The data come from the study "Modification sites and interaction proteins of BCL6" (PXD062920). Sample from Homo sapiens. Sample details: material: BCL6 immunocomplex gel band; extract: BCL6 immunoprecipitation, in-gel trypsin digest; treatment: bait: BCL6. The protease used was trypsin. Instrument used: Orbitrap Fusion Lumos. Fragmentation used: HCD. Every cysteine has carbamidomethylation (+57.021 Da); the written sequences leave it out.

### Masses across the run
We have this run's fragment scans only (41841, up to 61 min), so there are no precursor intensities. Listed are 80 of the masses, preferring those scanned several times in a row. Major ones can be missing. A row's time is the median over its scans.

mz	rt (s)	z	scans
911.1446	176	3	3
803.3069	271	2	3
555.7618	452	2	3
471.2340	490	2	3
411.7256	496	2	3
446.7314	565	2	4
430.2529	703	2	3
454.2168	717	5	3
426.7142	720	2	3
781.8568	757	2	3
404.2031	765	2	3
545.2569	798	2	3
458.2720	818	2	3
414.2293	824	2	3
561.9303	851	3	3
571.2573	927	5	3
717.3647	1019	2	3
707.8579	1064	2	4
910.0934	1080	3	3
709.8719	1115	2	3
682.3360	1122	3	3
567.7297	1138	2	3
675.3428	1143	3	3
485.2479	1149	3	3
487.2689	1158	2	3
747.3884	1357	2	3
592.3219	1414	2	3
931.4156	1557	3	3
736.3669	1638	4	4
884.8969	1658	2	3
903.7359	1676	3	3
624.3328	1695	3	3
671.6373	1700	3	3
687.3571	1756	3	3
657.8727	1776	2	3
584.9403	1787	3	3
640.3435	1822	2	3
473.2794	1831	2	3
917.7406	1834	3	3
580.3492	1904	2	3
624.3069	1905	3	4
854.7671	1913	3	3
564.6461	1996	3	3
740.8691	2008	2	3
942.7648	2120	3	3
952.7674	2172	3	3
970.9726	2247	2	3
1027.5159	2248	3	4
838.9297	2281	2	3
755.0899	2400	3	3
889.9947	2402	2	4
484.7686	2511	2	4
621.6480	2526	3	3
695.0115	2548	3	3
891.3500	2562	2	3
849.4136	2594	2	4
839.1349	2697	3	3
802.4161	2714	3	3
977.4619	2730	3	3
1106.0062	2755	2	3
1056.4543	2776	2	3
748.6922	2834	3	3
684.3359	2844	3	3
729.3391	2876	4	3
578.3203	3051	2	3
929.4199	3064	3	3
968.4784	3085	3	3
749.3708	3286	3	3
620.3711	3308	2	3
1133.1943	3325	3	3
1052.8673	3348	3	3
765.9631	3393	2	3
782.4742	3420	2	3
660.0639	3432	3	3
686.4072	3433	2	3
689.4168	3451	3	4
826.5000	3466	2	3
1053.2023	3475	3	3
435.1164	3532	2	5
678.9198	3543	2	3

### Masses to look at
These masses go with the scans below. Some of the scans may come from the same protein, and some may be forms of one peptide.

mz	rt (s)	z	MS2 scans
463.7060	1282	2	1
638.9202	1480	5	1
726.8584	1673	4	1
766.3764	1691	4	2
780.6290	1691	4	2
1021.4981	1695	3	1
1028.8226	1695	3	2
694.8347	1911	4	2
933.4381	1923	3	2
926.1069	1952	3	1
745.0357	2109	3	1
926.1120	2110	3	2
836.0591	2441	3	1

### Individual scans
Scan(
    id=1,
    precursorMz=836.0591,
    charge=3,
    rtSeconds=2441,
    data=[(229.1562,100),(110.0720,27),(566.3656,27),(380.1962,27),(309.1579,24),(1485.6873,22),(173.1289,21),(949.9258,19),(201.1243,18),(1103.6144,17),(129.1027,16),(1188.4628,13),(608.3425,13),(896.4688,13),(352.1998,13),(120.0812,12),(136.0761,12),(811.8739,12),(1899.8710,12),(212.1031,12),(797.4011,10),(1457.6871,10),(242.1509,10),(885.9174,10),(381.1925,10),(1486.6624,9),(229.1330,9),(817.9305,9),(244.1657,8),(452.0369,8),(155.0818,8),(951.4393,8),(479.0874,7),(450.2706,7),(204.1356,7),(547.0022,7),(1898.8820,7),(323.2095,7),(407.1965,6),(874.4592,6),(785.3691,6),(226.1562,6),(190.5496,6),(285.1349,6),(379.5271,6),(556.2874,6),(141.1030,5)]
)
Plausible peptides:
1) EEERPSSEDEIALHFEPPNAPL | tentative, 60%
Source protein: B-cell lymphoma 6 protein (BCL6, P41182), if the peptide is right
Assignments: 110.0720 [Imm-H], 120.0812 [Imm-F], 229.1562 [y2], 309.1579 [internal PPN], 380.1962 [internal PPNA], 608.3425 [y6], 811.8739 [b14++], 949.9258 [b16++], 1188.4628 [b10], 1457.6871 [a13], 1485.6873 [b13]

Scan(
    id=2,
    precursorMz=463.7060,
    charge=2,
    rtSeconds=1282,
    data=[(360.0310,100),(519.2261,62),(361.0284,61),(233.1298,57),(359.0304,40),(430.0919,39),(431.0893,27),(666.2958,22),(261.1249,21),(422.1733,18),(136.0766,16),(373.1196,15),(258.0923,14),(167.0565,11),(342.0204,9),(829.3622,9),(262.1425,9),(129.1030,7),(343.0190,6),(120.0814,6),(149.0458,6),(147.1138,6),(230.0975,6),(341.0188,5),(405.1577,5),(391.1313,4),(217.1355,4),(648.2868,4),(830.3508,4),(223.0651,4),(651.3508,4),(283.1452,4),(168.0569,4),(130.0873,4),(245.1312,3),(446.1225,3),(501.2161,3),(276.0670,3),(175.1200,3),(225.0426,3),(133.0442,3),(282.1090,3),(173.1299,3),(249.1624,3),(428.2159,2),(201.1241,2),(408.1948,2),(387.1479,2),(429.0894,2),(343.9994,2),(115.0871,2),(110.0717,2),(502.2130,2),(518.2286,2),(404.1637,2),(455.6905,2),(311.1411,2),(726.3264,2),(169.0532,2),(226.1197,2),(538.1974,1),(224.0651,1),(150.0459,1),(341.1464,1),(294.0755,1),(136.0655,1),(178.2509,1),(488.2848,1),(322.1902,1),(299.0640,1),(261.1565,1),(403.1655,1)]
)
Plausible peptides:
1) PYFPCDK | confident, 99%
Source protein: B-cell lymphoma 6 protein (BCL6, P41182)
Assignments: 120.0814 [Imm-F], 129.1030 [y1-H2O], 130.0873 [y1-NH3], 133.0442 [Imm-C(cam)], 136.0766 [Imm-Y], 147.1138 [y1], 233.1298 [a2], 261.1249 [b2], 262.1425 [y2], 373.1196 [internal PCD], 404.1637 [y3-H2O], 408.1948 [b3], 422.1733 [y3], 501.2161 [y4-H2O], 519.2261 [y4], 648.2868 [y5-H2O], 666.2958 [y5], 829.3622 [y6]

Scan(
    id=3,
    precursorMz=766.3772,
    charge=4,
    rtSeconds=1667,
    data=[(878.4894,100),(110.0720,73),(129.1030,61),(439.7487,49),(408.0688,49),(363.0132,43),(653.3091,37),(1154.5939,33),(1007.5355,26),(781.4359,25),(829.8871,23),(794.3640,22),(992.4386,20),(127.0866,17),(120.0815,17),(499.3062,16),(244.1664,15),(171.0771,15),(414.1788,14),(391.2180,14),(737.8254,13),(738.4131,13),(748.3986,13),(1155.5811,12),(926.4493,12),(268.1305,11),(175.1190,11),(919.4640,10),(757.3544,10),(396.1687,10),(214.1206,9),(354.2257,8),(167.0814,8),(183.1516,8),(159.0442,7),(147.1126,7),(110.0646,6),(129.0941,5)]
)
Plausible peptides:
1) ASKEEERPSSEDEIALHFEPPNAPLNR | fairly confident, 90%
Source protein: B-cell lymphoma 6 protein (BCL6, P41182)
Assignments: 110.0720 [Imm-H], 120.0815 [Imm-F], 175.1190 [y1], 391.2180 [y7++], 396.1687 [internal HFE-H2O], 414.1788 [internal HFE], 439.7487 [y8++], 499.3062 [y4], 737.8254 [b13++], 781.4359 [y7], 794.3640 [b14++], 829.8871 [b15++], 878.4894 [y8], 1007.5355 [y9], 1154.5939 [y10]

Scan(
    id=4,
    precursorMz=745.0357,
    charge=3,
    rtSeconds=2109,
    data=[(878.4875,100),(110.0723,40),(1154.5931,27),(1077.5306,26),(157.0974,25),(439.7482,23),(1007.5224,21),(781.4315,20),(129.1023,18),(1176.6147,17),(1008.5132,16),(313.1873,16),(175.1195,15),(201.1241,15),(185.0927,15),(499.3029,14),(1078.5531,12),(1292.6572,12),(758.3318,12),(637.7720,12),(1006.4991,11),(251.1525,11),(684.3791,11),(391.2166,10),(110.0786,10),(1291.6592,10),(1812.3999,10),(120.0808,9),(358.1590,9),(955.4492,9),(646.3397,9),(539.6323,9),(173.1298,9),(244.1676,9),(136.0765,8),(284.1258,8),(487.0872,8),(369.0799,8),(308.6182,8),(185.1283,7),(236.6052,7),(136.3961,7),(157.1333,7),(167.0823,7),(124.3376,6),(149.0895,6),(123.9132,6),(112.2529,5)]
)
Against scan 3, the neutral mass is about 829.39 Da lighter. The peaks in common include scan 3's y1, y4, y7, y7++, y8, y8++, y9 and y10.
Plausible peptides:
1) PSSEDEIALHFEPPNAPLNR | confident, 99%
Source protein: B-cell lymphoma 6 protein (BCL6, P41182)
Assignments: 110.0723 [Imm-H], 120.0808 [Imm-F], 157.0974 [a2], 157.1333 [internal IA-CO], 167.0823 [b2-H2O], 175.1195 [y1], 185.0927 [b2], 185.1283 [internal IA], 251.1525 [internal LH], 358.1590 [internal DEI], 391.2166 [y7++], 439.7482 [y8++], 499.3029 [y4], 646.3397 [y11++], 684.3791 [y6], 758.3318 [b7], 781.4315 [y7], 878.4875 [y8], 1007.5224 [y9], 1154.5931 [y10], 1291.6592 [y11], 1292.6572 [y11 M+1]

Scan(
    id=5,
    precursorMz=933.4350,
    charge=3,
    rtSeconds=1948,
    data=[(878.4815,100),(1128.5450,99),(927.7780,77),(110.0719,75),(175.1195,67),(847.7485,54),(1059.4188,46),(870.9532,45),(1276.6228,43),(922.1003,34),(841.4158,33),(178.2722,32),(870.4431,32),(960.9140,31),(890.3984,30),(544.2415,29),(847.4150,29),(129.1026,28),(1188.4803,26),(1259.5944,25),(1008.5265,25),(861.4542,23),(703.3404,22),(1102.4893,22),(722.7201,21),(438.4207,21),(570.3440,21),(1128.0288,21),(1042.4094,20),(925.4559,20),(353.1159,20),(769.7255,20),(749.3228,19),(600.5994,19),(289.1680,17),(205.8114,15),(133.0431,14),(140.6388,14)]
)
Plausible peptides:
1) EEERPSSEDEIALHFEPPNAPLNR with a sodium ion in place of a proton (+21.982 Da); the site is not settled | tentative, 40%
Source protein: B-cell lymphoma 6 protein (BCL6, P41182), if the peptide is right
Assignments: 110.0719 [Imm-H], 175.1195 [y1], 544.2415 [b4], 570.3440 [y5], 861.4542 [y8-NH3], 870.4431 [y15++], 878.4815 [y8], 927.7780 [parent-NH3+++], 960.9140 [b16++], 1042.4094 [b9-NH3], 1059.4188 [b9], 1128.0288 [y20++], 1188.4803 [b10]

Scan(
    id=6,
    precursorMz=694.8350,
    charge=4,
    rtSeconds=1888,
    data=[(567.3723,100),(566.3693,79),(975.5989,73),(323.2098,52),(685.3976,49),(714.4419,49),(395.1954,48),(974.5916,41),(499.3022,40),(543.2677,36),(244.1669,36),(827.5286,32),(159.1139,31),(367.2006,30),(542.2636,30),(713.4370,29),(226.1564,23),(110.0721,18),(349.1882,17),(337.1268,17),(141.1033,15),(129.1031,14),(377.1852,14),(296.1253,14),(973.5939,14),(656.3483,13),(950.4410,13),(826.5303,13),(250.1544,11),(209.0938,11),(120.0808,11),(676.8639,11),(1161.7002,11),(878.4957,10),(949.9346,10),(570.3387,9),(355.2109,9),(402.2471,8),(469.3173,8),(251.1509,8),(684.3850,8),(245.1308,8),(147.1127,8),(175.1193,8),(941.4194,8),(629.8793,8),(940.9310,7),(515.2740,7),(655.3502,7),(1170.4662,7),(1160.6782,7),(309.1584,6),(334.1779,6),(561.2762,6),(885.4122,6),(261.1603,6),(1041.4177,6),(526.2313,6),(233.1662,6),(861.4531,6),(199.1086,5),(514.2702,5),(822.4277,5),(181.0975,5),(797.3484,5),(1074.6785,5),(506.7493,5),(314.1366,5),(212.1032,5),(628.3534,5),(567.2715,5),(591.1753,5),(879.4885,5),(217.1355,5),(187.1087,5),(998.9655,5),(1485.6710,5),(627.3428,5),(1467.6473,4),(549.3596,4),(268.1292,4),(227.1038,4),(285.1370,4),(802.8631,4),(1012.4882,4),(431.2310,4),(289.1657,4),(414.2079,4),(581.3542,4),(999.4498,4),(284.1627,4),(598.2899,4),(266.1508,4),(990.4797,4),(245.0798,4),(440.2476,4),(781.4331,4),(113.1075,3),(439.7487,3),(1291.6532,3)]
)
Relative to scan 3, the neutral mass is about 286.17 Da lighter. Recurring here: that scan's y1, y4, y7, y8 and y8++.
Plausible peptides:
1) EEERPSSEDEIALHFEPPNAPLNR | fairly confident, 90%
Source protein: B-cell lymphoma 6 protein (BCL6, P41182)
Assignments: 110.0721 [Imm-H], 120.0808 [Imm-F], 175.1193 [y1], 250.1544 [y4++], 289.1657 [y2], 334.1779 [y6-NH3++], 402.2471 [y3], 431.2310 [y11+++], 439.7487 [y8++], 440.2476 [y8++ M+1], 499.3022 [y4], 526.2313 [b4-H2O], 570.3387 [y5], 684.3850 [y6], 781.4331 [y7], 797.3484 [b7-H2O], 802.8631 [b14-H2O++], 861.4531 [y8-NH3], 878.4957 [y8], 885.4122 [b15++], 940.9310 [b16-H2O++], 941.4194 [b16-NH3++], 949.9346 [b16++], 950.4410 [b16++ M+1], 1041.4177 [b9-H2O], 1170.4662 [b10-H2O], 1291.6532 [y11], 1467.6473 [b13-H2O], 1485.6710 [b13]

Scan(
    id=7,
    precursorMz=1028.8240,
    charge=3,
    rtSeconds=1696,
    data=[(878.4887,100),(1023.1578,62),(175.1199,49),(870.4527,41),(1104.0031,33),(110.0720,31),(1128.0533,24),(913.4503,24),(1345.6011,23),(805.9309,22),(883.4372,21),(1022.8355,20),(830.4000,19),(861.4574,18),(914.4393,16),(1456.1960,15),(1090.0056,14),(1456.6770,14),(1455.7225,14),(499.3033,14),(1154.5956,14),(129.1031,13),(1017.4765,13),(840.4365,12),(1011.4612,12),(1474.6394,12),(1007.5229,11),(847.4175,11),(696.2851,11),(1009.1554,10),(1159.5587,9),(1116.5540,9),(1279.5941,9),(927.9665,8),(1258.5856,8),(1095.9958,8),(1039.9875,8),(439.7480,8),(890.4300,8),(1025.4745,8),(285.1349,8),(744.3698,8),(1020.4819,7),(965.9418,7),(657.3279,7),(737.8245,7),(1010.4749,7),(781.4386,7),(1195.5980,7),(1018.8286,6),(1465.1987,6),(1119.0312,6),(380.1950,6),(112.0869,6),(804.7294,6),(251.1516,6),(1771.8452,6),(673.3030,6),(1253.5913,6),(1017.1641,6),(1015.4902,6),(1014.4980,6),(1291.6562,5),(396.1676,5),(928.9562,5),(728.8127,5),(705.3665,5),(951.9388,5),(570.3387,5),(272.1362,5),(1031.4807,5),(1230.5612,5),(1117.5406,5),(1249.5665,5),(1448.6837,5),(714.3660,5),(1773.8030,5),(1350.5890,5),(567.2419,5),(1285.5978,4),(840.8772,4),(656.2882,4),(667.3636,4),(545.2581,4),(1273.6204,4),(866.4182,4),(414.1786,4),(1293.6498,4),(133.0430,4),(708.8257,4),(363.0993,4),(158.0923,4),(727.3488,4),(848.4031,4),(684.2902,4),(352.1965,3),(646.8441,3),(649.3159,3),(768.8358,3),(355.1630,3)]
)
Plausible peptides: unidentified

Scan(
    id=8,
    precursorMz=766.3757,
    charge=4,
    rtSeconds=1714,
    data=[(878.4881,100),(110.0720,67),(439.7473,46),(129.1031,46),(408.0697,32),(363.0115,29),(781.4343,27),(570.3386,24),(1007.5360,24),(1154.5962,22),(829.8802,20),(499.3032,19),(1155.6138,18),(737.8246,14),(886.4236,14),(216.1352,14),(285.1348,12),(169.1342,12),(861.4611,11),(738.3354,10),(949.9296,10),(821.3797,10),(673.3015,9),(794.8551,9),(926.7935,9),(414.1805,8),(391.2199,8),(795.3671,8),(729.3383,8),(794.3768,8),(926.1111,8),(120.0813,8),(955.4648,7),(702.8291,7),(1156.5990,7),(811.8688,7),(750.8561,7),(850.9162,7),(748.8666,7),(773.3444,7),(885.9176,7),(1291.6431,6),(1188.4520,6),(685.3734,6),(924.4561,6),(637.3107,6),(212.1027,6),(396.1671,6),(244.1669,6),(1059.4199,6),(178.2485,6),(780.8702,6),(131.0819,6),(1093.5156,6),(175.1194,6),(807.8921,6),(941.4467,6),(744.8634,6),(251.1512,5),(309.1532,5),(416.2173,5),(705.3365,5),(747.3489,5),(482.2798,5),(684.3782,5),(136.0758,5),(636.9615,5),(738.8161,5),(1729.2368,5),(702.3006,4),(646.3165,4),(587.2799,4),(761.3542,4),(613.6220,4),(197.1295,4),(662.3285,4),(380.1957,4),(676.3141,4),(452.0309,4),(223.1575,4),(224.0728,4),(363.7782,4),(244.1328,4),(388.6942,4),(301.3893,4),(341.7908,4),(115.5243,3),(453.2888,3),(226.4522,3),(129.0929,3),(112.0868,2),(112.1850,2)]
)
Same precursor as scan 3. Shared peaks include that scan's y1, y4, y7, y7++, y8, y8++, y9 and y10.
Plausible peptides:
1) ASKEEERPSSEDEIALHFEPPNAPLNR | confident, 99%
Source protein: B-cell lymphoma 6 protein (BCL6, P41182)
Assignments: 110.0720 [Imm-H], 112.0868 [Imm-R-NH3], 120.0813 [Imm-F], 131.0819 [a2], 175.1194 [y1], 212.1027 [internal PN], 216.1352 [internal SK], 223.1575 [internal LH-CO], 251.1512 [internal LH], 285.1348 [internal HF], 380.1957 [internal PPNA], 391.2199 [y7++], 396.1671 [internal HFE-H2O], 414.1805 [internal HFE], 416.2173 [b4], 439.7473 [y8++], 482.2798 [y4-NH3], 499.3032 [y4], 570.3386 [y5], 636.9615 [b17+++], 673.3015 [b12++], 684.3782 [y6], 737.8246 [b13++], 761.3542 [b20+++], 781.4343 [y7], 821.3797 [b15-NH3++], 829.8802 [b15++], 861.4611 [y8-NH3], 878.4881 [y8], 886.4236 [b16++], 926.1111 [y24+++], 1007.5360 [y9], 1154.5962 [y10], 1291.6431 [y11]

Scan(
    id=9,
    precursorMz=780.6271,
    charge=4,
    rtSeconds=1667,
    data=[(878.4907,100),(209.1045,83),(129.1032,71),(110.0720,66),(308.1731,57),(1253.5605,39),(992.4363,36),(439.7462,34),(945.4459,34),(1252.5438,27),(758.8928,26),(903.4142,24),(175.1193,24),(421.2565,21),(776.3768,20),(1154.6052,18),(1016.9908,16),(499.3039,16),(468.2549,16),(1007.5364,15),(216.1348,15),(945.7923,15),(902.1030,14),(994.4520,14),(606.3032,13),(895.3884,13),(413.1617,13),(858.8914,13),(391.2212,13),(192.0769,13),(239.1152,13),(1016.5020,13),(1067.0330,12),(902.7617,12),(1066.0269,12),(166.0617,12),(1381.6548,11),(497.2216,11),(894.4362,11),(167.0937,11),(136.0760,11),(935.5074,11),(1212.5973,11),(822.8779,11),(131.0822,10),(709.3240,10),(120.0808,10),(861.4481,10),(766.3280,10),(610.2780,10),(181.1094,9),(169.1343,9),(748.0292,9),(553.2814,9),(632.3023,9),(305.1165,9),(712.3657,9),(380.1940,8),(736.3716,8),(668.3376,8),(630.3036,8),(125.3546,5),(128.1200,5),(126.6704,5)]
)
Plausible peptides: no peptide assigned

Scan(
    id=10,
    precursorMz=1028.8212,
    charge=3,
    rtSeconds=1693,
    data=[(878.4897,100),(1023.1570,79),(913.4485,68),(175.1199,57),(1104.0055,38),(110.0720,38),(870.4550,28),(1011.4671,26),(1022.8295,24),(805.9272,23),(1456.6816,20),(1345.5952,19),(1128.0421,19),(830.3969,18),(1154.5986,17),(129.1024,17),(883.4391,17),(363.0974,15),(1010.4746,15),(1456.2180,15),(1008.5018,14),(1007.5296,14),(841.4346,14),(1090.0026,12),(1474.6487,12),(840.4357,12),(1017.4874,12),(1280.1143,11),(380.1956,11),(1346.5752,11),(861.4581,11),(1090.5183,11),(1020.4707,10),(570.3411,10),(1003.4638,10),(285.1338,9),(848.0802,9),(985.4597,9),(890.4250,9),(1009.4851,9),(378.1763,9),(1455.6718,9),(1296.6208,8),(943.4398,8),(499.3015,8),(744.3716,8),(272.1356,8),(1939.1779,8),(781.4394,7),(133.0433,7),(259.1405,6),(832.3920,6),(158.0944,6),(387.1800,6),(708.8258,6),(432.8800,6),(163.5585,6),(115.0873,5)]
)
Plausible peptides: none found

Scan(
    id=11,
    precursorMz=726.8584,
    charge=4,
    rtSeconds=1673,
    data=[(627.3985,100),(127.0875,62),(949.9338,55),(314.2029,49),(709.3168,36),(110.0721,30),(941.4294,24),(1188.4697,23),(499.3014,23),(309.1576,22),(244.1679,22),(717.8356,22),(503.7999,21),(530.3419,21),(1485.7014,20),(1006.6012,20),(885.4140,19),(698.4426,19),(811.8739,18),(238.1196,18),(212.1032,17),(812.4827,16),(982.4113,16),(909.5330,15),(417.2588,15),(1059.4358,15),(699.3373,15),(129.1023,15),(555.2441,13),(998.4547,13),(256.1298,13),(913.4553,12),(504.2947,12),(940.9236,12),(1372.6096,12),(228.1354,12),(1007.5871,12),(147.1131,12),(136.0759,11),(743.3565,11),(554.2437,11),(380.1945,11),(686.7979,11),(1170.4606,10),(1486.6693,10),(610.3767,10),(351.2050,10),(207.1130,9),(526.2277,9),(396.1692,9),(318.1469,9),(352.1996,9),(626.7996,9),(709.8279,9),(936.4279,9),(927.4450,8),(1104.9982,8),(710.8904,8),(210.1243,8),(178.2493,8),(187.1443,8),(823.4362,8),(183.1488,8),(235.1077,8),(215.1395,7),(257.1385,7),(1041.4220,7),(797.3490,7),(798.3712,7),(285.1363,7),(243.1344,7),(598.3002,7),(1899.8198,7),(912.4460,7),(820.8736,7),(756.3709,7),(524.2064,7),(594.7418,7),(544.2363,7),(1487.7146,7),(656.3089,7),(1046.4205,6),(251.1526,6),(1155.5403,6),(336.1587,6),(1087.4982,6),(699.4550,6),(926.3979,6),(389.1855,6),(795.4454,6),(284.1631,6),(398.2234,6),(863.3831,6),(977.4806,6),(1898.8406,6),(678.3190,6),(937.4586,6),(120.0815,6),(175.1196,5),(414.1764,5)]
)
Against scan 6, this peptide measures about 128.09 Da heavier. The peaks in common include that scan's b13, b15++ and b16++. Moved by the same mass, divided by the ion's charge: that scan's y2 to 417.2588 (y3 here), y3 to 530.3419 (y4 here), y4 to 627.3985 (y5 here), y4++ to 314.2029 (y5++ here), y5 to 698.4426 (y6 here).
Plausible peptides:
1) EEERPSSEDEIALHFEPPNAPLNRK | confident, 99%
Source protein: B-cell lymphoma 6 protein (BCL6, P41182)
Assignments: 110.0721 [Imm-H], 120.0815 [Imm-F], 129.1023 [y1-H2O], 147.1131 [y1], 212.1032 [internal PN], 215.1395 [internal EI-CO], 228.1354 [internal LN], 243.1344 [internal EI], 251.1526 [internal LH], 285.1363 [internal HF], 309.1576 [internal PPN], 314.2029 [y5++], 380.1945 [internal PPNA], 398.2234 [y7-NH3++], 417.2588 [y3], 503.7999 [y9++], 526.2277 [b4-H2O], 530.3419 [y4], 544.2363 [b4], 594.7418 [b10++], 610.3767 [y5-NH3], 627.3985 [y5], 686.7979 [b12++], 698.4426 [y6], 743.3565 [b13++], 795.4454 [y7-NH3], 797.3490 [b7-H2O], 811.8739 [b14++], 812.4827 [y7], 885.4140 [b15++], 909.5330 [y8], 926.3979 [b8-H2O], 940.9236 [b16-H2O++], 941.4294 [b16-NH3++], 949.9338 [b16++], 998.4547 [b17++], 1006.6012 [y9], 1041.4220 [b9-H2O], 1059.4358 [b9], 1170.4606 [b10-H2O], 1188.4697 [b10], 1372.6096 [b12], 1485.7014 [b13], 1898.8406 [b16]

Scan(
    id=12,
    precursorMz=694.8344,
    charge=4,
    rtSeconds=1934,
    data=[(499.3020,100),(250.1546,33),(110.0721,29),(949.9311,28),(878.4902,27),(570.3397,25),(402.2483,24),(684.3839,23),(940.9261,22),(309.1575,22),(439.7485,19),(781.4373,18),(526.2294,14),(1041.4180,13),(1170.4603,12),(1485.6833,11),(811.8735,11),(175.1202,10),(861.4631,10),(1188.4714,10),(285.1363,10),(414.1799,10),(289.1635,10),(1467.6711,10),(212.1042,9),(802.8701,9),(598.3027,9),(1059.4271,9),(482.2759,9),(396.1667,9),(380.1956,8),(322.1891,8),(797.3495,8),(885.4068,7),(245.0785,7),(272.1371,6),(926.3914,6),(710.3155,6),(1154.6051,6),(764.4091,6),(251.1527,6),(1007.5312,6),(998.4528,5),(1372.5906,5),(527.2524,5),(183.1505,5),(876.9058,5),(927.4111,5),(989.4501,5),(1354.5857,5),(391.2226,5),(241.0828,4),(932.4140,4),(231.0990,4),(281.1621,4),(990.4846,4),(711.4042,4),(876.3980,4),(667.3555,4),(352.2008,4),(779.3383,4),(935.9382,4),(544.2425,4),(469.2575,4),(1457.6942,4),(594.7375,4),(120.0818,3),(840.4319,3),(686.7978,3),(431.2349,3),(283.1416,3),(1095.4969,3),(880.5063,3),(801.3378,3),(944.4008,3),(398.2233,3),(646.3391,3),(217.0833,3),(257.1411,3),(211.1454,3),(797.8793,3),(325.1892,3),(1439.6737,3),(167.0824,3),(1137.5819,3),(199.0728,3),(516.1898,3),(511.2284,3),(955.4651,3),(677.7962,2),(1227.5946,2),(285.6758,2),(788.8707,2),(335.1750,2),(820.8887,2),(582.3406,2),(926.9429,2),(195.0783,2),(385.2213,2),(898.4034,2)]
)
Same precursor as scan 6. The peaks in common include that scan's y3, y4, y4++, y5, y6, y7, y8 and y8++.
Plausible peptides:
1) EEERPSSEDEIALHFEPPNAPLNR | confident, 99%
Source protein: B-cell lymphoma 6 protein (BCL6, P41182)
Assignments: 110.0721 [Imm-H], 120.0818 [Imm-F], 175.1202 [y1], 183.1505 [internal PL-CO], 199.0728 [internal SE-H2O], 211.1454 [internal PL], 212.1042 [internal PN], 217.0833 [internal SE], 231.0990 [a2], 241.0828 [b2-H2O], 245.0785 [internal ED], 250.1546 [y4++], 251.1527 [internal LH], 257.1411 [internal HF-CO], 272.1371 [y2-NH3], 283.1416 [internal PNA], 285.1363 [internal HF], 285.6758 [y5++], 289.1635 [y2], 309.1575 [internal PPN], 322.1891 [internal ALH], 325.1892 [internal PLN], 380.1956 [internal PPNA], 385.2213 [y3-NH3], 391.2226 [y7++], 396.1667 [internal HFE-H2O], 398.2233 [internal LHF], 402.2483 [y3], 414.1799 [internal HFE], 431.2349 [y8-NH3++], 439.7485 [y8++], 469.2575 [internal ALHF], 482.2759 [y4-NH3], 499.3020 [y4], 526.2294 [b4-H2O], 544.2425 [b4], 570.3397 [y5], 594.7375 [b10++], 646.3391 [y11++], 667.3555 [y6-NH3], 677.7962 [b12-H2O++], 684.3839 [y6], 686.7978 [b12++], 710.3155 [b6-H2O], 764.4091 [y7-NH3], 781.4373 [y7], 797.3495 [b7-H2O], 802.8701 [b14-H2O++], 811.8735 [b14++], 861.4631 [y8-NH3], 876.3980 [b15-H2O++], 876.9058 [b15-H2O++ M+1], 878.4902 [y8], 885.4068 [b15++], 926.3914 [b8-H2O], 940.9261 [b16-H2O++], 944.4008 [b8], 949.9311 [b16++], 989.4501 [b17-H2O++], 998.4528 [b17++], 1007.5312 [y9], 1041.4180 [b9-H2O], 1059.4271 [b9], 1095.4969 [b19-NH3++], 1137.5819 [y10-NH3], 1154.6051 [y10], 1170.4603 [b10-H2O], 1188.4714 [b10], 1354.5857 [b12-H2O], 1372.5906 [b12], 1457.6942 [a13], 1467.6711 [b13-H2O], 1485.6833 [b13]

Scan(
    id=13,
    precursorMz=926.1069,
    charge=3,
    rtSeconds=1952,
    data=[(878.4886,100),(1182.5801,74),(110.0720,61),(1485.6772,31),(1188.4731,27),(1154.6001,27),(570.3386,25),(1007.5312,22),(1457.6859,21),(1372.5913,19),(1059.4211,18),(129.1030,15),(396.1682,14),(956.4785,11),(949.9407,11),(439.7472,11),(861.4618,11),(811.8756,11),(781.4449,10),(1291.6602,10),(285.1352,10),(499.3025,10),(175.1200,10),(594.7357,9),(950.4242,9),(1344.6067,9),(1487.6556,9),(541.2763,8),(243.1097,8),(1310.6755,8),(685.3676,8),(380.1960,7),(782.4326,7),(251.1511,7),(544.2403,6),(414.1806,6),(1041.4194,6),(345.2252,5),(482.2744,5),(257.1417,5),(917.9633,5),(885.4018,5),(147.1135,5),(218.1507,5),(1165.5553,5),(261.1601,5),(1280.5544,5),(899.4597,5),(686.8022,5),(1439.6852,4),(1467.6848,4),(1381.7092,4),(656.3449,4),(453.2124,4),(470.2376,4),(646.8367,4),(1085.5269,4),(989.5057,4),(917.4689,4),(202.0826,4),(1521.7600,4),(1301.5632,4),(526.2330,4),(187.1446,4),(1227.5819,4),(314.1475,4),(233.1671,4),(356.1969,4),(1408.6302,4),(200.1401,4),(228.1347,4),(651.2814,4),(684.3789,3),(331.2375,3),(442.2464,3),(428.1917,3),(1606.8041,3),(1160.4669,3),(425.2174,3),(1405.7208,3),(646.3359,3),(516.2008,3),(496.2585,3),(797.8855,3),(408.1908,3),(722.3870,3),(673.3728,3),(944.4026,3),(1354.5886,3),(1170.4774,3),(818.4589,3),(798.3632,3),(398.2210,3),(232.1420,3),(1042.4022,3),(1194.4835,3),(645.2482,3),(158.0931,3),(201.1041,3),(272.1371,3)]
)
Same neutral mass as scan 12, in a different charge state and at about the same time. Shared peaks include that scan's y5, y6, y7, y8, y8++, y9, y10 and y11++.
Plausible peptides:
1) EEERPSSEDEIALHFEPPNAPLNR | confident, 99%
Source protein: B-cell lymphoma 6 protein (BCL6, P41182)
Assignments: 110.0720 [Imm-H], 158.0931 [y1-NH3], 175.1200 [y1], 200.1401 [internal LN-CO], 228.1347 [internal LN], 251.1511 [internal LH], 257.1417 [internal HF-CO], 272.1371 [y2-NH3], 285.1352 [internal HF], 380.1960 [internal PPNA], 396.1682 [internal HFE-H2O], 398.2210 [internal LHF], 414.1806 [internal HFE], 439.7472 [y8++], 470.2376 [internal ERPS], 482.2744 [y4-NH3], 499.3025 [y4], 526.2330 [b4-H2O], 544.2403 [b4], 570.3386 [y5], 594.7357 [b10++], 646.3359 [y11++], 646.8367 [y11++ M+1], 651.2814 [b11++], 684.3789 [y6], 686.8022 [b12++], 781.4449 [y7], 811.8756 [b14++], 861.4618 [y8-NH3], 878.4886 [y8], 885.4018 [b15++], 944.4026 [b8], 949.9407 [b16++], 989.5057 [y9-H2O], 1007.5312 [y9], 1041.4194 [b9-H2O], 1042.4022 [b9-NH3], 1059.4211 [b9], 1154.6001 [y10], 1170.4774 [b10-H2O], 1188.4731 [b10], 1291.6602 [y11], 1301.5632 [b11], 1344.6067 [a12], 1354.5886 [b12-H2O], 1372.5913 [b12], 1457.6859 [a13], 1467.6848 [b13-H2O], 1485.6772 [b13]

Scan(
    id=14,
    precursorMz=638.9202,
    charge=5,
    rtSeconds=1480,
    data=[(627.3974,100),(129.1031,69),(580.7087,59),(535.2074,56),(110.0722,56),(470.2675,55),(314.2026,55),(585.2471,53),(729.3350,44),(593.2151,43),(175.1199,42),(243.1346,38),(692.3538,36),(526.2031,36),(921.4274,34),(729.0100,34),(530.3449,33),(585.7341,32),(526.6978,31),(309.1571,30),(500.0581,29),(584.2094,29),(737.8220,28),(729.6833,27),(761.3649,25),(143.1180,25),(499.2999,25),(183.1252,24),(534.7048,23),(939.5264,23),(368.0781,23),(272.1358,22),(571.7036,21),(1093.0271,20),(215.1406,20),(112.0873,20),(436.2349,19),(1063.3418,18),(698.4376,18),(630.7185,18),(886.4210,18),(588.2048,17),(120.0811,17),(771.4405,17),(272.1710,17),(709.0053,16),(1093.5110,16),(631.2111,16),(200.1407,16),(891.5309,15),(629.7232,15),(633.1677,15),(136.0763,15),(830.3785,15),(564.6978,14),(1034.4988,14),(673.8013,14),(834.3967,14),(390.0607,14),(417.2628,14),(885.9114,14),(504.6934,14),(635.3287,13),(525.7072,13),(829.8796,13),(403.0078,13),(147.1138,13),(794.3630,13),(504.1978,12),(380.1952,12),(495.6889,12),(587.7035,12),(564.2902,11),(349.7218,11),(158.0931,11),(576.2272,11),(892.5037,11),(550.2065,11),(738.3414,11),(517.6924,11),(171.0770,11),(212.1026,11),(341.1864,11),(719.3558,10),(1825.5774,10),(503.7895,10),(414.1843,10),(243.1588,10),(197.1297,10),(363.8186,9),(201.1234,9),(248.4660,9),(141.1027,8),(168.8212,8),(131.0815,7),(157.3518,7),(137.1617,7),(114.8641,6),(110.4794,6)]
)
Relative to scan 3, the neutral mass is about 128.08 Da heavier. The peaks in common include that scan's b13++, b14++ and b15++. Shifted by that mass, divided by the ion's charge: that scan's y4 to 627.3974 (y5 here), y8++ to 503.7895 (y9++ here).
Plausible peptides:
1) ASKEEERPSSEDEIALHFEPPNAPLNRK | fairly confident, 90%
Source protein: B-cell lymphoma 6 protein (BCL6, P41182)
Assignments: 110.0722 [Imm-H], 112.0873 [Imm-R-NH3], 120.0811 [Imm-F], 129.1031 [y1-H2O], 131.0815 [a2], 147.1138 [y1], 309.1571 [internal PPN], 314.2026 [y5++], 349.7218 [y6++], 380.1952 [internal PPNA], 417.2628 [y3], 503.7895 [y9++], 530.3449 [y4], 627.3974 [y5], 635.3287 [parent-H2O^5], 698.4376 [y6], 729.0100 [b19+++], 737.8220 [b13++], 761.3649 [b20+++], 794.3630 [b14++], 829.8796 [b15++], 830.3785 [b15++ M+1], 886.4210 [b16++], 892.5037 [y8-NH3], 1093.0271 [b19++]

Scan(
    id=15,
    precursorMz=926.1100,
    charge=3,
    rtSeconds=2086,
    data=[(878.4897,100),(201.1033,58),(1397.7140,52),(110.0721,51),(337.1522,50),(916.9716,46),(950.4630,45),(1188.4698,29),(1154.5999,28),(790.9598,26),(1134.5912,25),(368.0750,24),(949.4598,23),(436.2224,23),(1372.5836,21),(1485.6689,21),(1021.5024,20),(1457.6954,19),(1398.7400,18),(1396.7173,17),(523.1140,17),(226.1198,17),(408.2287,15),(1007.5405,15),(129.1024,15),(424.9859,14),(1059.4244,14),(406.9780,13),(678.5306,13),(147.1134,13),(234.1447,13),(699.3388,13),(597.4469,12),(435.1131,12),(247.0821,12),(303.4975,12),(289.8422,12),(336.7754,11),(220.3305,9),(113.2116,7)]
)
The same neutral mass as scan 12, in a different charge state, but 3 min later. The peaks in common include scan 12's b9, b10, b12, b13, y8, y9 and y10.
Plausible peptides:
1) EEERPSSEDEIALHFEPPNAPLNR | fairly confident, 90%
Source protein: B-cell lymphoma 6 protein (BCL6, P41182)
Assignments: 110.0721 [Imm-H], 878.4897 [y8], 916.9716 [y16++], 1007.5405 [y9], 1059.4244 [b9], 1154.5999 [y10], 1188.4698 [b10], 1372.5836 [b12], 1485.6689 [b13]

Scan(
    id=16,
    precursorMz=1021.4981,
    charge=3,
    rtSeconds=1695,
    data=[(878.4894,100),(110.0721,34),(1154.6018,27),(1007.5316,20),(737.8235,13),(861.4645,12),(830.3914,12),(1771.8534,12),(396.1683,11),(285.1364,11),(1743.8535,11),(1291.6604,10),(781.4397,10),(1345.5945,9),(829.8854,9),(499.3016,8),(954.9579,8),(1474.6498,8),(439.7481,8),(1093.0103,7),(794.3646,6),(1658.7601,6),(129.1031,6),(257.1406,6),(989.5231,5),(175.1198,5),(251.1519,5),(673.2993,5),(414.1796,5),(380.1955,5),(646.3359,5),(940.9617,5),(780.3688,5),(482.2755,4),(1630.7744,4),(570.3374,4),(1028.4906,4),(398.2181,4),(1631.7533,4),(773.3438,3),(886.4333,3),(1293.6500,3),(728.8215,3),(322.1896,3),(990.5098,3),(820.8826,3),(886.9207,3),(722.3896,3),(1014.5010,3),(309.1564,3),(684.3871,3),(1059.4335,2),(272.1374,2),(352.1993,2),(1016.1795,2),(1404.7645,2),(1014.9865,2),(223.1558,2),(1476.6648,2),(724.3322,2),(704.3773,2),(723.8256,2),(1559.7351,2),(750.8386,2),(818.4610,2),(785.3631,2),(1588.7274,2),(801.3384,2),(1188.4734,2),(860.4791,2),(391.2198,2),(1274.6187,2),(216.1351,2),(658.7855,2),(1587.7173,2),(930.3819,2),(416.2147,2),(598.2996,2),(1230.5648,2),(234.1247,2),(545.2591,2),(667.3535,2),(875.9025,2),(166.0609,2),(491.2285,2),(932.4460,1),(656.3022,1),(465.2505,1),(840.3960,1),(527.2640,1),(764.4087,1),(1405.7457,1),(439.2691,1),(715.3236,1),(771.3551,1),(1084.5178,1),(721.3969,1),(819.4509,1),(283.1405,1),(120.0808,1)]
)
Same neutral mass as scan 8, in a different charge state and at about the same time. Recurring here: scan 8's y6, y7, y7++, y8, y8++, y9, y10 and y11.
Plausible peptides:
1) ASKEEERPSSEDEIALHFEPPNAPLNR | confident, 99%
Source protein: B-cell lymphoma 6 protein (BCL6, P41182)
Assignments: 110.0721 [Imm-H], 120.0808 [Imm-F], 175.1198 [y1], 216.1351 [internal SK], 223.1558 [internal LH-CO], 251.1519 [internal LH], 257.1406 [internal HF-CO], 272.1374 [y2-NH3], 283.1405 [internal PNA], 285.1364 [internal HF], 309.1564 [internal PPN], 322.1896 [internal ALH], 380.1955 [internal PPNA], 391.2198 [y7++], 396.1683 [internal HFE-H2O], 398.2181 [internal LHF], 414.1796 [internal HFE], 416.2147 [b4], 439.7481 [y8++], 482.2755 [y4-NH3], 499.3016 [y4], 527.2640 [internal LHFE], 545.2591 [b5], 570.3374 [y5], 646.3359 [y11++], 667.3535 [y6-NH3], 673.2993 [b12++], 684.3871 [y6], 728.8215 [b13-H2O++], 737.8235 [b13++], 764.4087 [y7-NH3], 781.4397 [y7], 785.3631 [b14-H2O++], 794.3646 [b14++], 820.8826 [b15-H2O++], 829.8854 [b15++], 830.3914 [b15++ M+1], 861.4645 [y8-NH3], 878.4894 [y8], 886.4333 [b16++], 954.9579 [b17++], 989.5231 [y9-H2O], 990.5098 [y9-NH3], 1007.5316 [y9], 1014.5010 [b9], 1028.4906 [b18++], 1093.0103 [b19++], 1154.6018 [y10], 1230.5648 [b11], 1274.6187 [y11-NH3], 1291.6604 [y11], 1345.5945 [b12], 1404.7645 [y12], 1474.6498 [b13], 1559.7351 [a14], 1587.7173 [b14], 1588.7274 [b14 M+1], 1630.7744 [a15], 1658.7601 [b15], 1743.8535 [a16], 1771.8534 [b16]

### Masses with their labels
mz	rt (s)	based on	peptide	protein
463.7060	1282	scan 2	PYFPCDK	BCL6
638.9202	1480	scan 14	ASKEEERPSSEDEIALHFEPPNAPLNRK	BCL6
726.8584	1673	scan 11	EEERPSSEDEIALHFEPPNAPLNRK	BCL6
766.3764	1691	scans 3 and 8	ASKEEERPSSEDEIALHFEPPNAPLNR	BCL6
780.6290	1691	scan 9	no label	-
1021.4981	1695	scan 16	ASKEEERPSSEDEIALHFEPPNAPLNR	BCL6
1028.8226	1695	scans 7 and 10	no label	-
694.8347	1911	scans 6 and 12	EEERPSSEDEIALHFEPPNAPLNR	BCL6
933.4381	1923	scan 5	EEERPSSEDEIALHFEPPNAPLNR with a sodium ion in place of a proton (+21.982 Da) (unlocalised) (only a guess)	BCL6, if the peptide is right
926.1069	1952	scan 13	EEERPSSEDEIALHFEPPNAPLNR	BCL6
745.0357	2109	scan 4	PSSEDEIALHFEPPNAPLNR	BCL6
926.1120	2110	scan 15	EEERPSSEDEIALHFEPPNAPLNR	BCL6
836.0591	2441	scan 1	EEERPSSEDEIALHFEPPNAPL (uncertain)	BCL6, if the peptide is right

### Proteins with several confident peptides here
- Scans 2, 3, 4, 6, 8, 11, 12, 13, 14, 15 and 16: 6 peptides of B-cell lymphoma 6 protein (BCL6, P41182). These scans cover residues 292-326 of its 706 residues. Scans 1 and 5 may belong here too.